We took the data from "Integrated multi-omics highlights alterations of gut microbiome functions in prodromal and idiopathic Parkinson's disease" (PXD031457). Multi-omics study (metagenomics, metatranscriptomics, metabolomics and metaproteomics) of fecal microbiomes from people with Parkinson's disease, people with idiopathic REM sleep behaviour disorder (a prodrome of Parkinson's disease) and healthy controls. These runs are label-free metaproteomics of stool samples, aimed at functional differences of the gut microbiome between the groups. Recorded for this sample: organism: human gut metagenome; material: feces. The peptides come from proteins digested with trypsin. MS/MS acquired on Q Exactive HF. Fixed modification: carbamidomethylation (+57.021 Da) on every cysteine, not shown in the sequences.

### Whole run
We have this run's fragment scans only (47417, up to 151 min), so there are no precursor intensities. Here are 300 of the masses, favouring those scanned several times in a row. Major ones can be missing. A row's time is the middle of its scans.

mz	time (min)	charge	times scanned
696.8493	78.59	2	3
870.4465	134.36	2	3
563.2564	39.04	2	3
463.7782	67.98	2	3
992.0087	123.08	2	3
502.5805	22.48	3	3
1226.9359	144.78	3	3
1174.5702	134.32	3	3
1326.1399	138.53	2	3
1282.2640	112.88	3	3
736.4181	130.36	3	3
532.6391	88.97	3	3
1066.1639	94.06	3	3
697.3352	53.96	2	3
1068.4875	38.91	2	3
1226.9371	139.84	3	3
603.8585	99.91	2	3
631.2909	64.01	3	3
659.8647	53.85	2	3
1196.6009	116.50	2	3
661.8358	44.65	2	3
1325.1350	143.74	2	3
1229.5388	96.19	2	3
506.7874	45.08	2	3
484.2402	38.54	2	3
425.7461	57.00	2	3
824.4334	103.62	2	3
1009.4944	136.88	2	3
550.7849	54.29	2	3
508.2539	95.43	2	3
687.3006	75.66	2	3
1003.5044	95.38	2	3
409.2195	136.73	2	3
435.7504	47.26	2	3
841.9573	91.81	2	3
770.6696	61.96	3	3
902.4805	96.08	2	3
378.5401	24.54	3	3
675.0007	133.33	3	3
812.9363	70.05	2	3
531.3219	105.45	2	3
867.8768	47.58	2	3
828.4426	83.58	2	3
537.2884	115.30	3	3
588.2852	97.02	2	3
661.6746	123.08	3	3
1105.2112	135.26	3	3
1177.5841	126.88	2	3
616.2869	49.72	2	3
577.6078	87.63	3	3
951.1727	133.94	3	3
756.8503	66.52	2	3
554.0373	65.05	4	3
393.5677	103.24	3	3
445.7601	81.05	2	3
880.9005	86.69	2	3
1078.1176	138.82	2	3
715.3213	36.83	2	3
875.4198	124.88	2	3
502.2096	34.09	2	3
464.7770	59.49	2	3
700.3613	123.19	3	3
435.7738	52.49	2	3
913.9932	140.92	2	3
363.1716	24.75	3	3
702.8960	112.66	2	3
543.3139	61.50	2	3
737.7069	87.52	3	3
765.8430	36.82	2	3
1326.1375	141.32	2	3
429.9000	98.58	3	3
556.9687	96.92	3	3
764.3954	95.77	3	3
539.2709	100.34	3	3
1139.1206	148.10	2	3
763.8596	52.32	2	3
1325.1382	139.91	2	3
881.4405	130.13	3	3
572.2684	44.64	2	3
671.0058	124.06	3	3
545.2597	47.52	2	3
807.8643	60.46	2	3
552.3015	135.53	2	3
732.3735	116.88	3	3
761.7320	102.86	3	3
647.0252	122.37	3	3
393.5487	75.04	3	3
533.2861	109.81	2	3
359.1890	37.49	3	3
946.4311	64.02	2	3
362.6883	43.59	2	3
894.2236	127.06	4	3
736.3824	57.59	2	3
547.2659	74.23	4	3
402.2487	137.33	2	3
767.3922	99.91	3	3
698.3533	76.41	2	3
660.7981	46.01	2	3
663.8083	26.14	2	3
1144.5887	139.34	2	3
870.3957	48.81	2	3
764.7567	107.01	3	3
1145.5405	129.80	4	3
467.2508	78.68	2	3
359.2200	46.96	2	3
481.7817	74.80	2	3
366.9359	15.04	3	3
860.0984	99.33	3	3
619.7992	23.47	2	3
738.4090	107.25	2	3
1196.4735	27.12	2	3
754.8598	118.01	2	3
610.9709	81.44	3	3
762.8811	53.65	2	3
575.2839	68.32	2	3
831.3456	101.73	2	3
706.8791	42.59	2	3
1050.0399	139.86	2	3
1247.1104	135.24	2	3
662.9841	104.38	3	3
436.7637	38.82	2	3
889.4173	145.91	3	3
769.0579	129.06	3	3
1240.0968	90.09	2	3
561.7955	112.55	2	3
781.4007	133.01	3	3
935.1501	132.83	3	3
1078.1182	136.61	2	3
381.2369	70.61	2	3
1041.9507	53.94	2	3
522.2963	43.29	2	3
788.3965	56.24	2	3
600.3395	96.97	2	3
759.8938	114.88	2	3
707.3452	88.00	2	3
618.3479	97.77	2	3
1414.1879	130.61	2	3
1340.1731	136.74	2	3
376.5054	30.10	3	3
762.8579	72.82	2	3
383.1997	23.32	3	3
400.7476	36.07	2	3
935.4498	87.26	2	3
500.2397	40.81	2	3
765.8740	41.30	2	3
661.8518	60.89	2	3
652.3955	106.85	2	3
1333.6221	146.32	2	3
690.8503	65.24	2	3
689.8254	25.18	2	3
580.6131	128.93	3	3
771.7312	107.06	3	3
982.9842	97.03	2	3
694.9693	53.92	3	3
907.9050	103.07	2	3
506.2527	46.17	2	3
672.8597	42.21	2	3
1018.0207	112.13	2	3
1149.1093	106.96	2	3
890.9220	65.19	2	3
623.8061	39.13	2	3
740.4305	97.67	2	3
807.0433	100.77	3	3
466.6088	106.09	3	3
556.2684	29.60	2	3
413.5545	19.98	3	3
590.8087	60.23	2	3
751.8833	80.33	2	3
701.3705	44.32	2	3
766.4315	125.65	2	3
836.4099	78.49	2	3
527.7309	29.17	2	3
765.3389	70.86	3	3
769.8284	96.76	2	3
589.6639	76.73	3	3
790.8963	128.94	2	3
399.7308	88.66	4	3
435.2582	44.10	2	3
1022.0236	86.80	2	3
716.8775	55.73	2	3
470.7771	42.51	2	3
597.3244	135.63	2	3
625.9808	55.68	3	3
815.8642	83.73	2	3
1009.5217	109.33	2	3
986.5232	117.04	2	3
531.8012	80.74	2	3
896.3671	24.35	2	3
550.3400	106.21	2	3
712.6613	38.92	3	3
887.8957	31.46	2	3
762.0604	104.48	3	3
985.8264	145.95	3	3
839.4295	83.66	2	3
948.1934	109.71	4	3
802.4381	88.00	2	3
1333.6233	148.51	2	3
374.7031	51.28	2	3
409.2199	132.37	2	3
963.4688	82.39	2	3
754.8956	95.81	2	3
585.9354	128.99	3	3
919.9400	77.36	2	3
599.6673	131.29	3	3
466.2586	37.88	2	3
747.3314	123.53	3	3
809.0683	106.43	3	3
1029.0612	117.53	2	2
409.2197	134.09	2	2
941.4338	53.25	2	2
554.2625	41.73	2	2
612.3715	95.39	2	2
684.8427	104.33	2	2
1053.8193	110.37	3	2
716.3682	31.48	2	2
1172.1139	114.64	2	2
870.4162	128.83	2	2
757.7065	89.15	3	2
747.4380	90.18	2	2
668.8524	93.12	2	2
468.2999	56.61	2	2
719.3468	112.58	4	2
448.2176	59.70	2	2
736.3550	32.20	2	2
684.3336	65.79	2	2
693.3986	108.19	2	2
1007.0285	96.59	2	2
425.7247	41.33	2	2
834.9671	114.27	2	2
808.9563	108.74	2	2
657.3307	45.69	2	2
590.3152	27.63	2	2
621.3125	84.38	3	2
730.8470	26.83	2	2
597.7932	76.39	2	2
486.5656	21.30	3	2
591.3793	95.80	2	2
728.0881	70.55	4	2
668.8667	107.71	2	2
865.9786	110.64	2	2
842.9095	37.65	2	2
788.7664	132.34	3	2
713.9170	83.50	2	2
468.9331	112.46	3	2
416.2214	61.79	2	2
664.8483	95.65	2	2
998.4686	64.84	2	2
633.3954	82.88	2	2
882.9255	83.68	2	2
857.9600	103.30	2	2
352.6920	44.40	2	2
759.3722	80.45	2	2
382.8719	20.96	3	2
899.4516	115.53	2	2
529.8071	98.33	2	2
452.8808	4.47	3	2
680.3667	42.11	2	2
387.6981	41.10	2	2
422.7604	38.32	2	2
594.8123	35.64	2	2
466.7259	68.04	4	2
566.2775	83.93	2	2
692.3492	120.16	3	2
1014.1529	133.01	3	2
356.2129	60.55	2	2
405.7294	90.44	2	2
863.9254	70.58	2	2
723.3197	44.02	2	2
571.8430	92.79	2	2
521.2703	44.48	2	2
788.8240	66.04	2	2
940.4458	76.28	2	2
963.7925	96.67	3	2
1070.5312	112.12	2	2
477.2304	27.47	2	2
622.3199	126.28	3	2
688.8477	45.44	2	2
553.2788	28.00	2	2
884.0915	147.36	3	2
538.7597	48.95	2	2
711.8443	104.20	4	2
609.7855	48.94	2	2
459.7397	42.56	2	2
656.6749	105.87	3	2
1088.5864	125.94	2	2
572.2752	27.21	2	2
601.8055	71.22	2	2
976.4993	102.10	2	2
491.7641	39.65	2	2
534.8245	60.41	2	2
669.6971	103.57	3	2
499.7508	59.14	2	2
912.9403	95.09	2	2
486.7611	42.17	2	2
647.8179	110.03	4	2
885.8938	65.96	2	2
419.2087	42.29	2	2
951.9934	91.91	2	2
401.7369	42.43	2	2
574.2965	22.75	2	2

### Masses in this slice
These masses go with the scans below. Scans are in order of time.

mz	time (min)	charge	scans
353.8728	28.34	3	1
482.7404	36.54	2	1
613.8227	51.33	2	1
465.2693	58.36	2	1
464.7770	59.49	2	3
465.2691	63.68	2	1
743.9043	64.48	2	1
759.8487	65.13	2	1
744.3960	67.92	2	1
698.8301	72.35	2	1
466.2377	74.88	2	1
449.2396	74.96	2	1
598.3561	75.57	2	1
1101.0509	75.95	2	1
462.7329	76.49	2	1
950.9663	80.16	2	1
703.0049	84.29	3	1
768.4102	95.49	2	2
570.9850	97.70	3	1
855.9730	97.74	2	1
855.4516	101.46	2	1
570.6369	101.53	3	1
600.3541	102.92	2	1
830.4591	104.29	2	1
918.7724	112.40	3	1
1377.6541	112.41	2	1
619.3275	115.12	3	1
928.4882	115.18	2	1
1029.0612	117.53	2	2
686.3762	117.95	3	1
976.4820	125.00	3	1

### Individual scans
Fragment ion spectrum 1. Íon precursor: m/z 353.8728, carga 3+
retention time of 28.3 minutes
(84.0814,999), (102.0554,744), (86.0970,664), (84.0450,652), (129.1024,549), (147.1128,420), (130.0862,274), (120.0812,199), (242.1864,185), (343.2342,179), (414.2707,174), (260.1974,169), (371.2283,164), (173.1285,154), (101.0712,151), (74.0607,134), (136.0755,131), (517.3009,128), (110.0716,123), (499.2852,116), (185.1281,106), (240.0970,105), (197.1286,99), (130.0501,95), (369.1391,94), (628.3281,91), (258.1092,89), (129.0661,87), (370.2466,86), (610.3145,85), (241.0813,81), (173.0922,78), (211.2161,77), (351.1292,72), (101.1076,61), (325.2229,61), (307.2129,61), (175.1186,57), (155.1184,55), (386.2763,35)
Annotation: 147.11 [y1], 74.06 [y1²⁺], 260.20 [y2], 517.30 [y4], 242.19 [b2], 343.23 [b3], 414.27 [b4], 129.10 [y1-H2O], 130.09 [y1-NH3], 370.25 [y3-H2O], 371.23 [y3-NH3], 499.29 [y4-H2O], 628.33 [y5-H2O], 325.22 [b3-H2O], 101.11 [a1], 386.28 [a4], 84.05 [E-H2O immonium], 84.08 [K-NH3 immonium], 86.10 [L/I immonium], 101.07 [Q immonium], 102.06 [E immonium]
Best hit: KLTAEEQIK
ID confidence: 99%

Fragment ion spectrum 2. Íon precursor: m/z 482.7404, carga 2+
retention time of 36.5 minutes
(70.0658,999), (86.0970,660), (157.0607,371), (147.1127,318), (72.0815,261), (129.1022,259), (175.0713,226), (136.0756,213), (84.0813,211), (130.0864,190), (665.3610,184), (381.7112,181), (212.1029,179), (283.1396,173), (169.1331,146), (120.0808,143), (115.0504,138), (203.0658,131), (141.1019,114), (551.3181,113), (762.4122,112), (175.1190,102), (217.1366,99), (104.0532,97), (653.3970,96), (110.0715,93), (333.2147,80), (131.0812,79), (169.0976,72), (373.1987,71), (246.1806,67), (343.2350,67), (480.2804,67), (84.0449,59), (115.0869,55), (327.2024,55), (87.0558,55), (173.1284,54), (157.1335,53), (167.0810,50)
Annotation: 147.11 [y1], 246.18 [y2], 333.21 [y3], 480.28 [y4], 551.32 [y5], 665.36 [y6], 762.41 [y7], 381.71 [y7²⁺], 203.07 [b2], 129.10 [y1-H2O], 130.09 [y1-NH3], 373.20 [y7-NH3²⁺], 175.07 [a2], 212.10 [internal PN], 283.14 [internal PNA], 70.07 [P immonium], 72.08 [V immonium], 84.08 [K-NH3 immonium], 87.06 [N immonium], 120.08 [F immonium]
Best hit: SDPNAFSVK
ID confidence: 99%

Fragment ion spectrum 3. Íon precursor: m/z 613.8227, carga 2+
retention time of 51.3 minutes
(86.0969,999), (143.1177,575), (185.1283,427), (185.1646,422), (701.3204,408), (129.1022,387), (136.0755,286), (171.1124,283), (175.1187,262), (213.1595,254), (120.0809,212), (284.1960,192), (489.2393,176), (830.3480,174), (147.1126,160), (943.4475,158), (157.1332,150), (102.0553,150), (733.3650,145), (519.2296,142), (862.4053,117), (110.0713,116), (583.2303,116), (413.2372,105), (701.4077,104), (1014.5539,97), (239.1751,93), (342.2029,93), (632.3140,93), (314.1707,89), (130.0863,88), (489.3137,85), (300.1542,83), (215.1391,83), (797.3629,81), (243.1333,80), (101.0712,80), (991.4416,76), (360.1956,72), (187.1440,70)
Annotation: 175.12 [y1], 360.20 [y3], 489.24 [y4], 701.32 [y6], 943.45 [y8], 185.13 [b2], 284.20 [b3], 157.13 [a2], 342.20 [internal VIE], 413.24 [internal AVIE], 86.10 [L/I immonium], 102.06 [E immonium]
Best hit: LAVIEPDEANR
ID confidence: 99%

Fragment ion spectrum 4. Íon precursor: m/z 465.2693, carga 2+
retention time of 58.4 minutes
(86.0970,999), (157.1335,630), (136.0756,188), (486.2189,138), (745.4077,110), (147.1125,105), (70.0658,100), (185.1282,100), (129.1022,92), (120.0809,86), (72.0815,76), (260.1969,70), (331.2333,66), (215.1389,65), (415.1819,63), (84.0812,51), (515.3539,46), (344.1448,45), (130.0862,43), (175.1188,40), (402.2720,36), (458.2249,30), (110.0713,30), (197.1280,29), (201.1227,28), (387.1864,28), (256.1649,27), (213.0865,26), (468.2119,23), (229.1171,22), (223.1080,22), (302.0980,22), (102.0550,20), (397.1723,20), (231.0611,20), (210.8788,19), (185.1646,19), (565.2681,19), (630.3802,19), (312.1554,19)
Annotation: 147.11 [y1], 260.20 [y2], 331.23 [y3], 402.27 [y4], 515.35 [y5], 630.38 [y6], 745.41 [y7], 185.13 [b2], 415.18 [b4], 129.10 [y1-H2O], 130.09 [y1-NH3], 397.17 [b4-H2O], 157.13 [a2], 387.19 [a4], 201.12 [internal LN[Deamidated]-CO], 229.12 [internal LN[Deamidated]], 231.06 [internal N[Deamidated]D], 256.16 [internal LAA], 344.14 [internal LN[Deamidated]D], 84.08 [K-NH3 immonium], 86.10 [L/I immonium]
Best hit: ALN[Deamidated]DLAAIK
ID confidence: 99%

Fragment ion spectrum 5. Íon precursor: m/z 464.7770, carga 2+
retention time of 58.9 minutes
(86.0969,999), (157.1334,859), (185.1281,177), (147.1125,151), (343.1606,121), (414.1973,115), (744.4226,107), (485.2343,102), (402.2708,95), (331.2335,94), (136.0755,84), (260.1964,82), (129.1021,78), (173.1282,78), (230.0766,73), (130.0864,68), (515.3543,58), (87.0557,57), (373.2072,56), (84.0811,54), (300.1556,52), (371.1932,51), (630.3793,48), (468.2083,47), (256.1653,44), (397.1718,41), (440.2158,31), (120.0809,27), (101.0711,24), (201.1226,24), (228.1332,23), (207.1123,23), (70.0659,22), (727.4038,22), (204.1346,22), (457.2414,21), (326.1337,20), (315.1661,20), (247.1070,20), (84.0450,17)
Against scan 4, this peptide measures about 0.98 Da lighter. Shared peaks include scan 4's b2, y1, y2, y3, y4, y5 and y6. Moved by the same mass: scan 4's b4 to 414.20, y7 to 744.42.
Annotation: 147.11 [y1], 260.20 [y2], 331.23 [y3], 402.27 [y4], 515.35 [y5], 630.38 [y6], 744.42 [y7], 185.13 [b2], 414.20 [b4], 129.10 [y1-H2O], 130.09 [y1-NH3], 727.40 [y7-NH3], 397.17 [b4-NH3], 157.13 [a2], 228.13 [internal LN], 230.08 [internal ND], 256.17 [internal LAA], 300.16 [internal DLA], 343.16 [internal LND], 371.19 [internal DLAA], 84.08 [K-NH3 immonium], 86.10 [L/I immonium], 87.06 [N immonium]
Best hit: ALNDLAAIK
ID confidence: 99%

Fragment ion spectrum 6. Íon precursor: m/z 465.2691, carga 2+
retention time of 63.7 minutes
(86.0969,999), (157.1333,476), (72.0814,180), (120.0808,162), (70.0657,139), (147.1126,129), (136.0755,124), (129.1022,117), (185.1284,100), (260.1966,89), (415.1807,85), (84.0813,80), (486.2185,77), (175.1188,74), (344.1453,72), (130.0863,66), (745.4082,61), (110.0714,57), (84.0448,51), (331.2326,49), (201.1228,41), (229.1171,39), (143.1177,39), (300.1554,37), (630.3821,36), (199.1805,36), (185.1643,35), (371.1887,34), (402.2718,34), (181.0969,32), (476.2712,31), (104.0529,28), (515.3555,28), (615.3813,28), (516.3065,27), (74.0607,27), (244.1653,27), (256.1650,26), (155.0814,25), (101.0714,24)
The same precursor as scan 4, but 5 min later. Shared peaks include scan 4's b4, y1, y2, y3, y4, y5, y6 and y7.
Annotation: 147.11 [y1], 260.20 [y2], 331.23 [y3], 402.27 [y4], 515.36 [y5], 630.38 [y6], 745.41 [y7], 185.13 [b2], 300.16 [b3], 415.18 [b4], 129.10 [y1-H2O], 130.09 [y1-NH3], 157.13 [a2], 201.12 [internal LN[Deamidated]-CO], 229.12 [internal LN[Deamidated]], 256.17 [internal LAA], 344.15 [internal LN[Deamidated]D], 84.08 [K-NH3 immonium], 86.10 [L/I immonium]
Best hit: ALN[Deamidated]DLAAIK
ID confidence: 99%

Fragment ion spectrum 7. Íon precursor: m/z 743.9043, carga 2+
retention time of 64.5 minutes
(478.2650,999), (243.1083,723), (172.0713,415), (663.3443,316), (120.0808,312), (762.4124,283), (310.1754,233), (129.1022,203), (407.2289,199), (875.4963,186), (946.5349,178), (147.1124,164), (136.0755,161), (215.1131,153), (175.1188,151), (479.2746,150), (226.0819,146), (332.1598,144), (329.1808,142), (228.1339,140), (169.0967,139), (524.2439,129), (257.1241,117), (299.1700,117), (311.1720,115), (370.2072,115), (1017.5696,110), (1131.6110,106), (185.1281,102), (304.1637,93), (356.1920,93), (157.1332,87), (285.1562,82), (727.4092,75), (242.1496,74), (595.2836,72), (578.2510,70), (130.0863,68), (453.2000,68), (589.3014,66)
Annotation: 147.11 [y1], 310.18 [y2], 478.27 [y4], 663.34 [y6], 762.41 [y7], 875.50 [y8], 946.53 [y9], 1017.57 [y10], 1131.61 [y11], 172.07 [b2], 243.11 [b3], 356.19 [b4], 129.10 [y1-H2O], 130.09 [y1-NH3], 589.30 [y5-NH3], 226.08 [b3-NH3], 524.24 [b6-NH3], 595.28 [b7-NH3], 215.11 [a3], 157.13 [internal AL-CO], 169.10 [internal PA], 185.13 [internal AL], 228.13 [internal LN], 242.15 [internal GAL], 257.12 [internal NAA], 285.16 [internal VGQ], 299.17 [internal ALN], 332.16 [internal PAY], 370.21 [internal ALNA], 136.08 [Y immonium]
Best hit: NGALNAAIVGQPAYK
ID confidence: 99%

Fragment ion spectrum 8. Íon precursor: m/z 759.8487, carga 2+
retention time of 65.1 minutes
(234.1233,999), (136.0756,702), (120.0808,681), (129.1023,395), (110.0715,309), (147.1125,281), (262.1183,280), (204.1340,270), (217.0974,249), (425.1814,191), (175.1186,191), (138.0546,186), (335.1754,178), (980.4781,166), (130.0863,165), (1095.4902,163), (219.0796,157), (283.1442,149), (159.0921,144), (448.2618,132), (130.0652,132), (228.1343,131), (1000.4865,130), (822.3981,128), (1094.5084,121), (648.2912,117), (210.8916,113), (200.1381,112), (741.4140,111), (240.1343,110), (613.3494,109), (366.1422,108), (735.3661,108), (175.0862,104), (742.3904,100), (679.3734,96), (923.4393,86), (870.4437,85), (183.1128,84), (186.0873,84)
Annotation: 147.11 [y1], 204.13 [y2], 335.18 [y3], 448.26 [y4], 735.37 [y7], 822.40 [y8], 923.44 [y9], 980.48 [y10], 1094.51 [y11], 262.12 [b2], 425.18 [b3], 129.10 [y1-H2O], 130.09 [y1-NH3], 234.12 [a2], 120.08 [F immonium], 136.08 [Y immonium]
Best hit: NFYNGTSGTELMGK
ID confidence: 99%

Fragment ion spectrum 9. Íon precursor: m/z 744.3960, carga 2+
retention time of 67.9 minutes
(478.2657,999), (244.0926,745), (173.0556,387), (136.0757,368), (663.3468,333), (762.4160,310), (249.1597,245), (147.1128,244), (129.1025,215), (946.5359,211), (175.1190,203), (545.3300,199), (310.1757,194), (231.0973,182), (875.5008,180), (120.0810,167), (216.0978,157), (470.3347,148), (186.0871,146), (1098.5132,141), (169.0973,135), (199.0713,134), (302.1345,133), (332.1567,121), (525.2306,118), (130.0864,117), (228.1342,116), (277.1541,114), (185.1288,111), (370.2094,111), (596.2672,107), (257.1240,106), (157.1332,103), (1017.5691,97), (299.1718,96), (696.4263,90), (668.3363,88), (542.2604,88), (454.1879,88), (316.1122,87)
Relative to scan 7, this peptide measures about 0.98 Da heavier. Recurring here: that scan's y1, y2, y4, y6, y7, y8, y9 and y10. Shifted by that mass: scan 7's b2 to 173.06, b3 to 244.09.
Annotation: 147.11 [y1], 310.18 [y2], 478.27 [y4], 663.35 [y6], 762.42 [y7], 875.50 [y8], 946.54 [y9], 1017.57 [y10], 173.06 [b2], 244.09 [b3], 542.26 [b6], 129.10 [y1-H2O], 130.09 [y1-NH3], 525.23 [b6-NH3], 596.27 [b7-NH3], 216.10 [a3], 157.13 [internal AL-CO], 169.10 [internal PA], 185.13 [internal AL], 186.09 [internal NA], 228.13 [internal LN], 257.12 [internal NAA], 299.17 [internal ALN], 370.21 [internal ALNA], 136.08 [Y immonium]
Best hit: N[Deamidated]GALNAAIVGQPAYK
ID confidence: 90%

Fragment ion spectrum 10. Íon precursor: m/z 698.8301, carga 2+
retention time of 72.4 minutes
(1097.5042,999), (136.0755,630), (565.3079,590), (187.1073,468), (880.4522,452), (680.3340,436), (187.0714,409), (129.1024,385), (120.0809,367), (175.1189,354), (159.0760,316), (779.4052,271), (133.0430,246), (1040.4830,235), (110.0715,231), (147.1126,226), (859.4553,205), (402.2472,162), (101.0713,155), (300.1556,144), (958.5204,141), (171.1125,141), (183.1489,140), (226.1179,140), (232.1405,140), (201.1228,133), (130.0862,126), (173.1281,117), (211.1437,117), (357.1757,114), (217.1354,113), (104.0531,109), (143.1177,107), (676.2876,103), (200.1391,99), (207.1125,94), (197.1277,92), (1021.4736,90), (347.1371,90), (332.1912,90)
Annotation: 175.12 [y1], 232.14 [y2], 402.25 [y4], 565.31 [y5], 680.33 [y6], 779.41 [y7], 880.45 [y8], 1040.48 [y9], 1097.50 [y10], 187.07 [b2], 300.16 [b3], 357.18 [b4], 159.08 [a2], 143.12 [internal IG-CO], 171.11 [internal IG], 173.13 [internal TV-CO], 201.12 [internal TV], 133.04 [C(cam) immonium], 136.08 [Y immonium]
Best hit: DAIGCTVDYVAGR
ID confidence: 99%

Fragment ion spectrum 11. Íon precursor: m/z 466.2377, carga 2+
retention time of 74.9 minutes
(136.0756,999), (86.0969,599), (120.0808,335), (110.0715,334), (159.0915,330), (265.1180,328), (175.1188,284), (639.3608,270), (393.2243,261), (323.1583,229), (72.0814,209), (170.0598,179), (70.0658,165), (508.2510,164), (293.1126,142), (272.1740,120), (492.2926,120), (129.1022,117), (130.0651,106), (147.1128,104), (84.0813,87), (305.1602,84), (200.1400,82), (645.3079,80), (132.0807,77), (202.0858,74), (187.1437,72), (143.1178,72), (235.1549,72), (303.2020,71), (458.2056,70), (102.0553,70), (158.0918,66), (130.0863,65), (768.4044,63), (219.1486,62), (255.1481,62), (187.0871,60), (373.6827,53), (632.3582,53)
Annotation: 175.12 [y1], 393.22 [y3], 492.29 [y4], 639.36 [y5], 768.40 [y6], 293.11 [b2], 158.09 [y1-NH3], 305.16 [y2-NH3], 265.12 [a2], 72.08 [V immonium], 102.06 [E immonium], 120.08 [F immonium], 136.08 [Y immonium]
Best hit: YEFVAFR
ID confidence: 99%

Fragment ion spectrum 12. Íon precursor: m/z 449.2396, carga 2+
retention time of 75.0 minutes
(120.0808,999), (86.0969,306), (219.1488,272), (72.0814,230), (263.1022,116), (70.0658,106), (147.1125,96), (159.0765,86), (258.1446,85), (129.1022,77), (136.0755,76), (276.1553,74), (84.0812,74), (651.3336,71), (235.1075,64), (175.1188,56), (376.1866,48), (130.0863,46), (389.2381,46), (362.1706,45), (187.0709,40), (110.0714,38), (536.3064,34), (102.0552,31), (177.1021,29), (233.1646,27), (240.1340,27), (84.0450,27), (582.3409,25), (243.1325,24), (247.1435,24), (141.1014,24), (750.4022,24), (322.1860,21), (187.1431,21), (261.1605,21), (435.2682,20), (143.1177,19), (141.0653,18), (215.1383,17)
Annotation: 147.11 [y1], 276.16 [y2], 389.24 [y3], 536.31 [y4], 651.33 [y5], 750.40 [y6], 247.14 [b2], 362.17 [b3], 129.10 [y1-H2O], 130.09 [y1-NH3], 258.14 [y2-H2O], 219.15 [a2], 215.14 [internal LE-CO], 233.16 [internal FL-CO], 235.11 [internal DF-CO], 243.13 [internal LE], 261.16 [internal FL], 263.10 [internal DF], 376.19 [internal DFL], 72.08 [V immonium], 84.05 [E-H2O immonium], 84.08 [K-NH3 immonium], 86.10 [L/I immonium], 102.06 [E immonium], 120.08 [F immonium]
Best hit: FVDFLEK
ID confidence: 99%

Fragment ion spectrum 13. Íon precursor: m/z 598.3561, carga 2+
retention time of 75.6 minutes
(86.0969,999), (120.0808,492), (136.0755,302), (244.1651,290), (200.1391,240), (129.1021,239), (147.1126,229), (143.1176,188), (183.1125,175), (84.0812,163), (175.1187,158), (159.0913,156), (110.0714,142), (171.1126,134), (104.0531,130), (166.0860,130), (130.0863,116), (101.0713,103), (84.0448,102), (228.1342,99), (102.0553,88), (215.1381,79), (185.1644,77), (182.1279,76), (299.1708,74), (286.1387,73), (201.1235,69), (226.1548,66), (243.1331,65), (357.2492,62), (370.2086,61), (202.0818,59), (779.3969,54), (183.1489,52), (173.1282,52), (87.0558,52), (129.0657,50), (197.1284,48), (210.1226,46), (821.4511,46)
Annotation: 147.11 [y1], 244.17 [y2], 357.25 [y3], 228.13 [b2], 129.10 [y1-H2O], 130.09 [y1-NH3], 226.15 [y2-H2O], 210.12 [b2-H2O], 821.45 [b8-H2O], 101.07 [a1], 200.14 [a2], 299.17 [internal ANL], 370.21 [internal ANLA], 84.04 [E-H2O immonium], 84.08 [K-NH3 immonium], 86.10 [L/I immonium], 87.06 [N immonium], 102.06 [E immonium]
Best hit: QVLEANLALPK
ID confidence: 90%

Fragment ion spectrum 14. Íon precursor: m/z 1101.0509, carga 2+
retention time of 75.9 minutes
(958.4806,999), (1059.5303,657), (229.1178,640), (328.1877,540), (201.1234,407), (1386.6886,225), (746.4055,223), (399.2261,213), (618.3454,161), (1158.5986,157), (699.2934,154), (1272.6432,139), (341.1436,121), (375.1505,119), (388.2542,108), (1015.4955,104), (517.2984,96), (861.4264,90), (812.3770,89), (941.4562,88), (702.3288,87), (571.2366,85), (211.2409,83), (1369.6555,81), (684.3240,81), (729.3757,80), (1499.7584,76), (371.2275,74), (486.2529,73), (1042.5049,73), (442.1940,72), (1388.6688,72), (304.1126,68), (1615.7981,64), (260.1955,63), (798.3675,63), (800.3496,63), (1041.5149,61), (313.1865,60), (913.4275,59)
Annotation: 260.20 [y2], 388.25 [y3], 517.30 [y4], 618.35 [y5], 746.41 [y6], 861.43 [y7], 958.48 [y8], 1059.53 [y9], 1158.60 [y10], 1272.64 [y11], 1386.69 [y12], 1499.76 [y13], 229.12 [b2], 328.19 [b3], 399.23 [b4], 486.25 [b5], 702.33 [b7], 371.23 [y3-NH3], 729.38 [y6-NH3], 941.46 [y8-NH3], 1041.51 [y9-H2O], 1042.50 [y9-NH3], 1369.66 [y12-NH3], 684.32 [b7-H2O], 201.12 [a2], 304.11 [internal STD], 341.14 [internal PDQ], 375.15 [internal ASTD], 442.19 [internal TPDQ], 571.24 [internal PDQTE], 699.29 [internal PDQTEQ]
Best hit: DLVASTDINNVTPDQTEQLK
ID confidence: 99%

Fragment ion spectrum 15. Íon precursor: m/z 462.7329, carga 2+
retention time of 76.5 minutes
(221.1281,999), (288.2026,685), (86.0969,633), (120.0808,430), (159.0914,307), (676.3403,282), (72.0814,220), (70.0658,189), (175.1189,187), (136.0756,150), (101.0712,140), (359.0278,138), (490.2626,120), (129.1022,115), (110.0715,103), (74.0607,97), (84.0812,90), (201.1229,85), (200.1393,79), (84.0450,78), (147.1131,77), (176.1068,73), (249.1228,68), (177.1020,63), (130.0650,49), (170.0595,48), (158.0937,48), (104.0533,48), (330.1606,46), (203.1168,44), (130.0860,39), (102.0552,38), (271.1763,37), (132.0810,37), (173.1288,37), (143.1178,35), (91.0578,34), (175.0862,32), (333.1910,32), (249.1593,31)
Annotation: 175.12 [y1], 288.20 [y2], 490.26 [y4], 676.34 [y5], 249.12 [b2], 158.09 [y1-NH3], 271.18 [y2-NH3], 330.16 [y5-NH3²⁺], 74.06 [a1], 221.13 [a2], 86.10 [L/I immonium], 120.08 [F immonium], 159.09 [W immonium]
Best hit: TFWSDLR
ID confidence: 60%

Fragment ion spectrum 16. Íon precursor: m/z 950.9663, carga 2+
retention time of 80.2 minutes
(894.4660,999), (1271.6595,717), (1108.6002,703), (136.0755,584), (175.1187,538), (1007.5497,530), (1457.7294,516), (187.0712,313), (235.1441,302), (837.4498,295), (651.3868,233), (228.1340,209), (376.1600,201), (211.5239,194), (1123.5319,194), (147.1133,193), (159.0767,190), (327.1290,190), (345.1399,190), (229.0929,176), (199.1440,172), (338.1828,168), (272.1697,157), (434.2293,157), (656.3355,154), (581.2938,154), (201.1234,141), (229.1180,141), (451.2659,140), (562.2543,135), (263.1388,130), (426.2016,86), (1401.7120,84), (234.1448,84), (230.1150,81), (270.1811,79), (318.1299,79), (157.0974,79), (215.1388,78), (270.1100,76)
Annotation: 147.11 [y1], 234.14 [y2], 434.23 [y4], 581.29 [y5], 1123.53 [y10], 263.14 [b2], 562.25 [b5-H2O], 235.14 [a2], 136.08 [Y immonium]
Best hit: VYTTDVVVENAEFAESK
ID confidence: 90%

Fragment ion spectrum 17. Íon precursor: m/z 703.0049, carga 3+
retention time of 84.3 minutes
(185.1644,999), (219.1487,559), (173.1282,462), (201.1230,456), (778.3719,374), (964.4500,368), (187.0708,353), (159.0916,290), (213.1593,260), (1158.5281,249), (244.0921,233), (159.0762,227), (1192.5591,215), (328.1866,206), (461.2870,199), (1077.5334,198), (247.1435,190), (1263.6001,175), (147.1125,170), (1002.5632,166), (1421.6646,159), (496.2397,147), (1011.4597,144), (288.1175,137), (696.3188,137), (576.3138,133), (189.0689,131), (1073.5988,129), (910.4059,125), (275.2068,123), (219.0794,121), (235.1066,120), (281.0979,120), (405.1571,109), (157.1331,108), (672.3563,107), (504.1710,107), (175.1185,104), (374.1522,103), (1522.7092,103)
Annotation: 147.11 [y1], 275.21 [y2], 461.29 [y3], 576.31 [y4], 778.37 [y6], 964.45 [y7], 1077.53 [y8], 1192.56 [y9], 1263.60 [y10], 1421.66 [y12], 1522.71 [y13], 213.16 [b2], 328.19 [b3], 185.16 [a2], 159.08 [internal TG], 187.07 [internal DA], 244.09 [internal DAG], 288.12 [internal GET], 504.17 [internal WSDD], 159.09 [W immonium]
Best hit: LVDAGETGTADLWSDDWKK
ID confidence: 99%

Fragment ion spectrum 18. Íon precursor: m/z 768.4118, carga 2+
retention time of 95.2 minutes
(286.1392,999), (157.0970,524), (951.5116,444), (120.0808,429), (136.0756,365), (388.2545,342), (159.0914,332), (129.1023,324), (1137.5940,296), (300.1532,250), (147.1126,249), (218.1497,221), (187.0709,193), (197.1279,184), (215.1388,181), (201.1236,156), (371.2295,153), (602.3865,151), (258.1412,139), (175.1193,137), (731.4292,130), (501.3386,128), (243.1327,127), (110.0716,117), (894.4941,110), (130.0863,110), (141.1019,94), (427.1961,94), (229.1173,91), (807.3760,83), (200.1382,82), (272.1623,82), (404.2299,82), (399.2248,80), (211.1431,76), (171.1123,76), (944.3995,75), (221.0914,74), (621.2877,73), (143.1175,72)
Annotation: 147.11 [y1], 218.15 [y2], 388.25 [y4], 501.34 [y5], 602.39 [y6], 731.43 [y7], 894.49 [y8], 951.51 [y9], 1137.59 [y10], 157.10 [b2], 286.14 [b3], 399.22 [b4], 130.09 [y1-NH3], 200.14 [y2-H2O], 201.12 [y2-NH3], 371.23 [y4-NH3], 129.10 [a2], 258.14 [a3], 143.12 [internal IG-CO], 171.11 [internal IG], 187.07 [internal GE], 197.13 [internal TI-H2O], 215.14 [internal TI], 221.09 [internal GY], 243.13 [internal EI], 272.16 [internal TIG], 300.15 [internal GEI], 136.08 [Y immonium], 159.09 [W immonium]
Best hit: VGEIWGYETIGIAK
ID confidence: 99%

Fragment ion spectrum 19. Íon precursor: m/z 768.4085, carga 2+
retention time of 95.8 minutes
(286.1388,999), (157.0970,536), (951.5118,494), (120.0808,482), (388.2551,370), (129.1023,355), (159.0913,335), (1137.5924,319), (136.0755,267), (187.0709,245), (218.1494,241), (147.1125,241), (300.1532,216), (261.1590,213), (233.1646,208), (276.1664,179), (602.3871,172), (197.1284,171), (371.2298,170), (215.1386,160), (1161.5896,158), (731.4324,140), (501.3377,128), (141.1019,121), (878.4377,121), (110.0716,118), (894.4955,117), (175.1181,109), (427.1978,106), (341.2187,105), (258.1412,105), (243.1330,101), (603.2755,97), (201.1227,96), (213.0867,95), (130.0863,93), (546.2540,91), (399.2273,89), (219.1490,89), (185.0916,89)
The same precursor as scan 18. Shared peaks include scan 18's y2, y4, y5, y6, y7, y8, y9 and y10.
Annotation: 147.11 [y1], 218.15 [y2], 388.26 [y4], 501.34 [y5], 602.39 [y6], 731.43 [y7], 894.50 [y8], 951.51 [y9], 1137.59 [y10], 157.10 [b2], 286.14 [b3], 399.23 [b4], 130.09 [y1-NH3], 201.12 [y2-NH3], 371.23 [y4-NH3], 129.10 [a2], 258.14 [a3], 187.07 [internal GE], 197.13 [internal TI-H2O], 215.14 [internal TI], 243.13 [internal EI], 300.15 [internal GEI], 136.08 [Y immonium], 159.09 [W immonium]
Best hit: VGEIWGYETIGIAK
ID confidence: 99%

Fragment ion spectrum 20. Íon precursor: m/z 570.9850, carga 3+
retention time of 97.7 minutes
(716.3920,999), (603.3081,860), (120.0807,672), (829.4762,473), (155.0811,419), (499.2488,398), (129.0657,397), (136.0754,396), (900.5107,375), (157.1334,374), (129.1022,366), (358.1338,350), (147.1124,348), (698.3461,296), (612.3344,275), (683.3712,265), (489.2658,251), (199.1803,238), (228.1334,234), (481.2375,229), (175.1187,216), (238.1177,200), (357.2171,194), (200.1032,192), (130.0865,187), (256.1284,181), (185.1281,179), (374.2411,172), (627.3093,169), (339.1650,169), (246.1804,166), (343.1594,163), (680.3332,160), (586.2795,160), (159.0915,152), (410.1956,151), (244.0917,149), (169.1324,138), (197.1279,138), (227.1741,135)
Annotation: 147.11 [y1], 246.18 [y2], 374.24 [y3], 489.27 [y4], 603.31 [y5], 716.39 [y6], 829.48 [y7], 900.51 [y8], 129.07 [b2], 200.10 [b3], 627.31 [b8], 698.35 [b9], 129.10 [y1-H2O], 130.09 [y1-NH3], 586.28 [y5-NH3], 680.33 [b9-H2O], 155.08 [internal PG], 157.13 [internal AL-CO], 185.13 [internal AL], 199.18 [internal LL-CO], 227.17 [internal LL], 228.13 [internal LN], 238.12 [internal PGT-H2O], 244.09 [internal DQ], 256.13 [internal PGT], 343.16 [internal LND], 358.13 [internal NDQ], 499.25 [internal PGTTAA]
Best hit: AGAPGTTAALALLNDQVK
ID confidence: 99%

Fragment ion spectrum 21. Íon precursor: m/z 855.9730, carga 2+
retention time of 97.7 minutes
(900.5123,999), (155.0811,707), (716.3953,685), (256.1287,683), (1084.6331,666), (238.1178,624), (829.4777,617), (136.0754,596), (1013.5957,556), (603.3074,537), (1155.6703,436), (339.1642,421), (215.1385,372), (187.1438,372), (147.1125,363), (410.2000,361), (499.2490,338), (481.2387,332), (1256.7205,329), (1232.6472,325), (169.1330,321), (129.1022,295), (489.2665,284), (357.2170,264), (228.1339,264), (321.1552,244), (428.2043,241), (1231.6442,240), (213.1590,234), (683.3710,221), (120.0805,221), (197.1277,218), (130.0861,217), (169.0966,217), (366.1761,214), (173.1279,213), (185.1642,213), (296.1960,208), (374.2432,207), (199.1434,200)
The same neutral mass as scan 20, at another charge and at about the same time. Shared peaks include that scan's y1, y3, y4, y5, y6, y7 and y8.
Annotation: 147.11 [y1], 374.24 [y3], 489.27 [y4], 603.31 [y5], 716.40 [y6], 829.48 [y7], 900.51 [y8], 1013.60 [y9], 1084.63 [y10], 1155.67 [y11], 1256.72 [y12], 129.10 [y1-H2O], 130.09 [y1-NH3], 357.22 [y3-NH3], 155.08 [internal PG], 169.10 [internal AP], 228.13 [internal LN], 238.12 [internal PGT-H2O], 256.13 [internal PGT], 499.25 [internal PGTTAA]
Best hit: AGAPGTTAALALLNDQVK
ID confidence: 99%

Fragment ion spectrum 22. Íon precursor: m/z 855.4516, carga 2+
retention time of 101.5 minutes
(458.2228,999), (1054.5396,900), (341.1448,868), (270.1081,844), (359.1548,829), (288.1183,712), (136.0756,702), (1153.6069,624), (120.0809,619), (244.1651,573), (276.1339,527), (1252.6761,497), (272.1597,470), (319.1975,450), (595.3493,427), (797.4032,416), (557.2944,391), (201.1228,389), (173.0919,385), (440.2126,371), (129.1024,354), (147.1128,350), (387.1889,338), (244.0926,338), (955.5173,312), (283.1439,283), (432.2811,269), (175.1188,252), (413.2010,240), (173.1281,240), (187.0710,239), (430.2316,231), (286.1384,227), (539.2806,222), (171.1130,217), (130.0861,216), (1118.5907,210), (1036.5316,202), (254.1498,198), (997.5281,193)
Annotation: 147.11 [y1], 319.20 [y3], 432.28 [y4], 595.35 [y5], 797.40 [y7], 1054.54 [y10], 1153.61 [y11], 1252.68 [y12], 187.07 [b2], 288.12 [b3], 359.15 [b4], 458.22 [b5], 557.29 [b6], 129.10 [y1-H2O], 130.09 [y1-NH3], 201.12 [y2-NH3], 1036.53 [y10-H2O], 270.11 [b3-H2O], 341.14 [b4-H2O], 440.21 [b5-H2O], 539.28 [b6-H2O], 430.23 [a5], 171.11 [internal AV], 173.09 [internal TA], 254.15 [internal TAV-H2O], 272.16 [internal TAV], 387.19 [internal DTAV], 136.08 [Y immonium]
Best hit: ADTAVVVGTVSDYLTAK
ID confidence: 99%

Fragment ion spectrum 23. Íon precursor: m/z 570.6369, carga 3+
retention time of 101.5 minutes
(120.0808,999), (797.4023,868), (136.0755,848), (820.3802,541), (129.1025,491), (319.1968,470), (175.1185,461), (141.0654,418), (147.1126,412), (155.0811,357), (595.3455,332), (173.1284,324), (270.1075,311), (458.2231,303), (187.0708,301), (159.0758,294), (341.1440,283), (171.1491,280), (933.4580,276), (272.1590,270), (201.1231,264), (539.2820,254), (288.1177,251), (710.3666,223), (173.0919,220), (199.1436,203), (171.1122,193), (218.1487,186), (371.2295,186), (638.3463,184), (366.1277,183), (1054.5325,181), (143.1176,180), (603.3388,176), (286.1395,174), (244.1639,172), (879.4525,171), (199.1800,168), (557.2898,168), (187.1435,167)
The same neutral mass as scan 22, in a different charge state and at about the same time. Recurring here: that scan's b3, b5, b6, y1, y3, y5, y7 and y10.
Annotation: 147.11 [y1], 218.15 [y2], 319.20 [y3], 595.35 [y5], 710.37 [y6], 797.40 [y7], 1054.53 [y10], 187.07 [b2], 288.12 [b3], 458.22 [b5], 557.29 [b6], 129.10 [y1-H2O], 201.12 [y2-NH3], 879.45 [y8-NH3], 270.11 [b3-H2O], 341.14 [b4-H2O], 539.28 [b6-H2O], 638.35 [b7-H2O], 159.08 [a2], 143.12 [internal AV-CO], 155.08 [internal TA-H2O], 171.11 [internal AV], 171.15 [internal VV-CO], 173.09 [internal TA], 199.14 [internal VV], 272.16 [internal TAV], 366.13 [internal SDY], 371.23 [internal TAVV], 136.08 [Y immonium]
Best hit: ADTAVVVGTVSDYLTAK
ID confidence: 99%

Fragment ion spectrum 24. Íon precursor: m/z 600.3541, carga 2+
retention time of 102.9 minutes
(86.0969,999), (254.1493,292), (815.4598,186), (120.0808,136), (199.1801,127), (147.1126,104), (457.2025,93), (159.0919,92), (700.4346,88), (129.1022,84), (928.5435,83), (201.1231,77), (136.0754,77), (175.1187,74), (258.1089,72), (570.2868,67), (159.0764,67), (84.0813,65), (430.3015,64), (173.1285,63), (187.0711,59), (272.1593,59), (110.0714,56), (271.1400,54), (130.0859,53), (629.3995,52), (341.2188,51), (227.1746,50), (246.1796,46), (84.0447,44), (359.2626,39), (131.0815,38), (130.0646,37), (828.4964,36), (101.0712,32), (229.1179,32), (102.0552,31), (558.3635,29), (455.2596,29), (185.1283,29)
Annotation: 147.11 [y1], 246.18 [y2], 359.26 [y3], 430.30 [y4], 558.36 [y5], 629.40 [y6], 700.43 [y7], 815.46 [y8], 928.54 [y9], 159.08 [b2], 272.16 [b3], 129.10 [y1-H2O], 130.09 [y1-NH3], 254.15 [b3-H2O], 131.08 [a2], 173.13 [internal SL-CO], 185.13 [internal AL], 187.07 [internal DA], 199.18 [internal LL-CO], 201.12 [internal SL], 227.17 [internal LL], 229.12 [internal LD], 258.11 [internal DAA], 271.14 [internal AAQ], 84.04 [Q-NH3 immonium], 84.08 [K-NH3 immonium], 86.10 [L/I immonium], 101.07 [Q immonium]
Best hit: ASLLDAAQALVK
ID confidence: 99%

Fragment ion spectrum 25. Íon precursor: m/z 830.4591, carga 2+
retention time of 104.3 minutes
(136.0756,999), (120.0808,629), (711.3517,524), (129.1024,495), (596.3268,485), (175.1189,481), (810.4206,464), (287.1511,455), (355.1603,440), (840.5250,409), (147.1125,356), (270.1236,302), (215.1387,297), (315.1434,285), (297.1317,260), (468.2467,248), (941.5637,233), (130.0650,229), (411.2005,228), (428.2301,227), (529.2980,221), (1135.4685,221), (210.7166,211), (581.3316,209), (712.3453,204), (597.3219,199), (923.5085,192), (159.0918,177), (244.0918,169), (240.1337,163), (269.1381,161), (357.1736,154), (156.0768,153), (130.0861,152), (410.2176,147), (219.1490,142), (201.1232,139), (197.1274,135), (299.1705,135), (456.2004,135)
Annotation: 147.11 [y1], 840.53 [y7], 941.56 [y8], 315.14 [b2], 428.23 [b3], 129.10 [y1-H2O], 130.09 [y1-NH3], 297.13 [b2-H2O], 410.22 [b3-H2O], 411.20 [b3-NH3], 287.15 [a2], 355.16 [internal PEQ], 468.25 [internal PEQI], 581.33 [internal PEQIL], 136.08 [Y immonium], 159.09 [W immonium]
Best hit: QWLYQTPEQILIK
ID confidence: 90%

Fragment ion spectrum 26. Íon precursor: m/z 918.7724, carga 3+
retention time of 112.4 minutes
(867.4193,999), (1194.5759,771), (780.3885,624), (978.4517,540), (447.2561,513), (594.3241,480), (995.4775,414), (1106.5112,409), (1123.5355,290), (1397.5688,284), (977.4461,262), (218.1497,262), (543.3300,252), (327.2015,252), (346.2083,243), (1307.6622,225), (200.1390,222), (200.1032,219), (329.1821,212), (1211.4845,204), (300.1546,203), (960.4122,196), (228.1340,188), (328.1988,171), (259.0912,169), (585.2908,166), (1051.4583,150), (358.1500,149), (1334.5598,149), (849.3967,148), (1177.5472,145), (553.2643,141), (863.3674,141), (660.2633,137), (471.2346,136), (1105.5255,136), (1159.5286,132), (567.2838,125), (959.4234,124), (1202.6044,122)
Annotation: 218.15 [y2], 346.21 [y3], 447.26 [y4], 594.32 [y5], 780.39 [y7], 867.42 [y8], 995.48 [y9], 1123.54 [y10], 1194.58 [y11], 1307.66 [y12], 300.15 [b3], 585.29 [b6], 1334.56 [b12], 200.14 [y2-H2O], 328.20 [y3-H2O], 329.18 [y3-NH3], 978.45 [y9-NH3], 1105.53 [y10-H2O], 1106.51 [y10-NH3], 553.26 [y10-H2O²⁺], 1177.55 [y11-NH3], 200.10 [internal AQ], 228.13 [internal NL], 259.09 [internal EE], 358.15 [internal GWN], 471.23 [internal GWNL]
Best hit: GLEEGVDNYGWNLLAQQSGEFTQAK
ID confidence: 99%

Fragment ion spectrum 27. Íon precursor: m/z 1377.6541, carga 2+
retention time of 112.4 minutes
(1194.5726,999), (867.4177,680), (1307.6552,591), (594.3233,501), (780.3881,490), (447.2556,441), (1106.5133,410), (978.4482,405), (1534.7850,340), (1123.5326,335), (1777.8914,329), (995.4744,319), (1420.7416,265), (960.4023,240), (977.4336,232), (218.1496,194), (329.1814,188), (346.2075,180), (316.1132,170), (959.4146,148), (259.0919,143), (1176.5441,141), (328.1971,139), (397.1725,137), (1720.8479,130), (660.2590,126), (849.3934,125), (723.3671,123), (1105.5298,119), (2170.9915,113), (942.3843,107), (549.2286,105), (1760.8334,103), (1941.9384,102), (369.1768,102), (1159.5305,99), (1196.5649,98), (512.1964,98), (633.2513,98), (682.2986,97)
Same neutral mass as scan 26, in a different charge state and at about the same time. Shared peaks include scan 26's y4, y5, y7, y8, y9, y10, y11 and y12.
Annotation: 218.15 [y2], 346.21 [y3], 447.26 [y4], 594.32 [y5], 723.37 [y6], 780.39 [y7], 867.42 [y8], 995.47 [y9], 1123.53 [y10], 1194.57 [y11], 1307.66 [y12], 1420.74 [y13], 1534.79 [y14], 1720.85 [y15], 1777.89 [y16], 328.20 [y3-H2O], 329.18 [y3-NH3], 978.45 [y9-NH3], 1105.53 [y10-H2O], 1106.51 [y10-NH3], 682.30 [b7-H2O], 959.41 [b9-H2O], 259.09 [internal EE], 316.11 [internal EEG]
Best hit: GLEEGVDNYGWNLLAQQSGEFTQAK
ID confidence: 99%

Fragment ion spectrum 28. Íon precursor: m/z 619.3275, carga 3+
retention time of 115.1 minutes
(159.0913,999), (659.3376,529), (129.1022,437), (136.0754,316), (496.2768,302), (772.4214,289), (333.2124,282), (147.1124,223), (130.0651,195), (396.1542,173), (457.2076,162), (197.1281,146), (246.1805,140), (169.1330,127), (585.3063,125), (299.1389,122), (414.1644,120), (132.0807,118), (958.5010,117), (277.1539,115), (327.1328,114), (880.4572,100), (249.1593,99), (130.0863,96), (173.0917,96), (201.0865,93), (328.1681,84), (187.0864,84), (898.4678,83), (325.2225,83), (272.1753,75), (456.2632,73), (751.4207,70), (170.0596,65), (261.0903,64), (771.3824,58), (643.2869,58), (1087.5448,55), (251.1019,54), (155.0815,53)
Annotation: 147.11 [y1], 246.18 [y2], 333.21 [y3], 496.28 [y4], 659.34 [y5], 772.42 [y6], 958.50 [y7], 1087.54 [y8], 201.09 [b2], 898.47 [b8], 129.10 [y1-H2O], 130.09 [y1-NH3], 751.42 [b7-H2O], 880.46 [b8-H2O], 173.09 [a2], 169.13 [internal PV-CO], 197.13 [internal PV], 249.16 [internal LY-CO], 251.10 [internal YS], 261.09 [internal ME], 277.15 [internal LY], 299.14 [internal YY-CO], 325.22 [internal KPV], 327.13 [internal YY], 328.17 [internal PVM], 396.15 [internal YYS-H2O], 414.16 [internal YYS], 456.26 [internal KPVM], 457.21 [internal PVME], 643.29 [internal PVMEW], 136.08 [Y immonium], 159.09 [W immonium]
Best hit: EAIKPVMEWLYYSVK
ID confidence: 99%

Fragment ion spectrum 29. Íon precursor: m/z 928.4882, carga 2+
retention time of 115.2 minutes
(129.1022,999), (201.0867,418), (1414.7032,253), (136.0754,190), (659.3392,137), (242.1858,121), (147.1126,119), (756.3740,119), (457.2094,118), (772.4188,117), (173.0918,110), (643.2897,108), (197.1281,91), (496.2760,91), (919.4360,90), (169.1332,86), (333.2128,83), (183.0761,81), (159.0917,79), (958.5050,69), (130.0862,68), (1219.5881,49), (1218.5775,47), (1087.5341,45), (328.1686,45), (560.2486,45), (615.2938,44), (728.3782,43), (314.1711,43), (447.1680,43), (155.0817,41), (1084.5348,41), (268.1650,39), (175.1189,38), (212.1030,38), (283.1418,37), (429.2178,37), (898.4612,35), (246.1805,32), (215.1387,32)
Same neutral mass as scan 28, in a different charge state and at about the same time. The peaks in common include scan 28's y1, y2, y3, y4, y5, y6, y7 and y8.
Annotation: 147.11 [y1], 246.18 [y2], 333.21 [y3], 496.28 [y4], 659.34 [y5], 772.42 [y6], 958.51 [y7], 1087.53 [y8], 1218.58 [y9], 1414.70 [y11], 201.09 [b2], 314.17 [b3], 898.46 [b8], 1084.53 [b9], 129.10 [y1-H2O], 130.09 [y1-NH3], 183.08 [b2-H2O], 173.09 [a2], 169.13 [internal PV-CO], 197.13 [internal PV], 242.19 [internal IK], 328.17 [internal PVM], 447.17 [internal MEW], 457.21 [internal PVME], 560.25 [internal MEWL], 643.29 [internal PVMEW], 756.37 [internal PVMEWL], 136.08 [Y immonium], 159.09 [W immonium], 1219.59 [y9+i]
Best hit: EAIKPVMEWLYYSVK
ID confidence: 99%

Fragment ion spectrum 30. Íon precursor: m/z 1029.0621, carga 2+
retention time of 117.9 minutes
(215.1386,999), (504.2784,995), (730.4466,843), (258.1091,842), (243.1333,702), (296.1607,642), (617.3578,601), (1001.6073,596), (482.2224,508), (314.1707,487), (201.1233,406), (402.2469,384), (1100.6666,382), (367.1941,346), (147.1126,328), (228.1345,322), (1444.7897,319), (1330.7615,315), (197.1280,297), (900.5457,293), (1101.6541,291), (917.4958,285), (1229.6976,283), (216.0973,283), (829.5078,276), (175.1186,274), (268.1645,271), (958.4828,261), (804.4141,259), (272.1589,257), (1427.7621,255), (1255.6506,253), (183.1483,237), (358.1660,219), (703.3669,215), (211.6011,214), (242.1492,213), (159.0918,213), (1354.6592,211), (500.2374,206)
Annotation: 147.11 [y1], 504.28 [y5], 617.36 [y6], 730.45 [y7], 829.51 [y8], 900.55 [y9], 1001.61 [y10], 1100.67 [y11], 1229.70 [y12], 1330.76 [y13], 1444.79 [y14], 243.13 [b2], 314.17 [b3], 500.24 [b5], 1427.76 [y14-NH3], 296.16 [b3-H2O], 367.19 [b4-H2O], 482.22 [b5-H2O], 215.14 [a2], 201.12 [internal VT], 216.10 [internal NT], 228.13 [internal LN], 258.11 [internal AAD], 272.16 [internal VTA]
Best hit: ELAADLNTEVTAVLLGSNVK
ID confidence: 99%

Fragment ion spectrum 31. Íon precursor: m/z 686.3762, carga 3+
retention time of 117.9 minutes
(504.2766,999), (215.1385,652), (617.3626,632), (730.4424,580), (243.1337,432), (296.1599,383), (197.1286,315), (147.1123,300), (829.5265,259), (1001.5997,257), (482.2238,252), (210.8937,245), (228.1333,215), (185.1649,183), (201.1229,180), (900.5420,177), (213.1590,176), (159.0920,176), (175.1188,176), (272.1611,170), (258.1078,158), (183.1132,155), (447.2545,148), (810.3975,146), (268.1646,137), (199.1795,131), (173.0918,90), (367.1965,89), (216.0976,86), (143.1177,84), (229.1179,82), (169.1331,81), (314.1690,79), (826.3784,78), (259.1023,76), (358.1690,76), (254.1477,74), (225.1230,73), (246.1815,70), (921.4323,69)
The same neutral mass as scan 30, at another charge and at about the same time. Shared peaks include scan 30's b3, y1, y5, y6, y7, y8, y9 and y10.
Annotation: 147.11 [y1], 246.18 [y2], 447.25 [y4], 504.28 [y5], 617.36 [y6], 730.44 [y7], 829.53 [y8], 900.54 [y9], 1001.60 [y10], 243.13 [b2], 314.17 [b3], 225.12 [b2-H2O], 296.16 [b3-H2O], 367.20 [b4-H2O], 482.22 [b5-H2O], 810.40 [b8-H2O], 215.14 [a2], 173.09 [internal TA], 183.11 [internal VT-H2O], 185.16 [internal VL-CO], 201.12 [internal VT], 213.16 [internal VL], 216.10 [internal NT], 228.13 [internal LN], 229.12 [internal DL], 254.15 [internal VTA-H2O], 258.11 [internal AAD], 259.10 [internal GSN], 272.16 [internal VTA], 358.17 [internal GSNV]
Best hit: ELAADLNTEVTAVLLGSNVK
ID confidence: 99%

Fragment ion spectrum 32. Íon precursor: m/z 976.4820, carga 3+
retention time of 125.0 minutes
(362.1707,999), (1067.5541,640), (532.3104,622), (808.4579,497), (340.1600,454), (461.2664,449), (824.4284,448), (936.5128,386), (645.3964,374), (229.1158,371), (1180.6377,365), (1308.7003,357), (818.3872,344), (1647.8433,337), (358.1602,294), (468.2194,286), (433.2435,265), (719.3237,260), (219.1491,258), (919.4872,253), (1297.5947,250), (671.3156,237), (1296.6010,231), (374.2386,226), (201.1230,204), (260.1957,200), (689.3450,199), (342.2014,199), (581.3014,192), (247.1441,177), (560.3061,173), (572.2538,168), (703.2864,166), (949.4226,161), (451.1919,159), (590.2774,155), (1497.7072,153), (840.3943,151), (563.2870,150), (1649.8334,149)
Annotation: 260.20 [y2], 374.24 [y3], 461.27 [y4], 532.31 [y5], 645.40 [y6], 808.46 [y7], 936.51 [y8], 1067.55 [y9], 1180.64 [y10], 1308.70 [y12], 1647.84 [y16], 824.43 [y16²⁺], 247.14 [b2], 362.17 [b3], 560.31 [b5], 689.35 [b6], 818.39 [b7], 949.42 [b8], 919.49 [y8-NH3], 219.15 [a2], 201.12 [internal VE-CO], 229.12 [internal VE], 340.16 [internal PGGQ], 358.16 [internal VEE], 468.22 [internal PGGQGA]
Best hit: VFDVVEEMPSFPGGQGALMQYLASNIK
ID confidence: 99%

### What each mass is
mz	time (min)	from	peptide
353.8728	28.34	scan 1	KLTAEEQIK
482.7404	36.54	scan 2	SDPNAFSVK
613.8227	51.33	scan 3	LAVIEPDEANR
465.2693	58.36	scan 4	ALN[Deamidated]DLAAIK
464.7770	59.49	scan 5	ALNDLAAIK
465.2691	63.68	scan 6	ALN[Deamidated]DLAAIK
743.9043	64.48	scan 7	NGALNAAIVGQPAYK
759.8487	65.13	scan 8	NFYNGTSGTELMGK
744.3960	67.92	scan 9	N[Deamidated]GALNAAIVGQPAYK
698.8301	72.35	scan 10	DAIGCTVDYVAGR
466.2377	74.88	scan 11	YEFVAFR
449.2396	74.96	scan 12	FVDFLEK
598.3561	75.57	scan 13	QVLEANLALPK
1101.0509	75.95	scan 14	DLVASTDINNVTPDQTEQLK
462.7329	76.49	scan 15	TFWSDLR (uncertain)
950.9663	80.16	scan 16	VYTTDVVVENAEFAESK
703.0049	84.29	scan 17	LVDAGETGTADLWSDDWKK
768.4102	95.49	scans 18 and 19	VGEIWGYETIGIAK
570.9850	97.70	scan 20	AGAPGTTAALALLNDQVK
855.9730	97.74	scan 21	AGAPGTTAALALLNDQVK
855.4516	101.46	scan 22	ADTAVVVGTVSDYLTAK
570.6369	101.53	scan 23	ADTAVVVGTVSDYLTAK
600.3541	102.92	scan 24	ASLLDAAQALVK
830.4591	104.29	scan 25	QWLYQTPEQILIK
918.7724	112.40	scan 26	GLEEGVDNYGWNLLAQQSGEFTQAK
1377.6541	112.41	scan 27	GLEEGVDNYGWNLLAQQSGEFTQAK
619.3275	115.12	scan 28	EAIKPVMEWLYYSVK
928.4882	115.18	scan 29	EAIKPVMEWLYYSVK
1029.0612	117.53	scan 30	ELAADLNTEVTAVLLGSNVK
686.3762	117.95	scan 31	ELAADLNTEVTAVLLGSNVK
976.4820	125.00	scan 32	VFDVVEEMPSFPGGQGALMQYLASNIK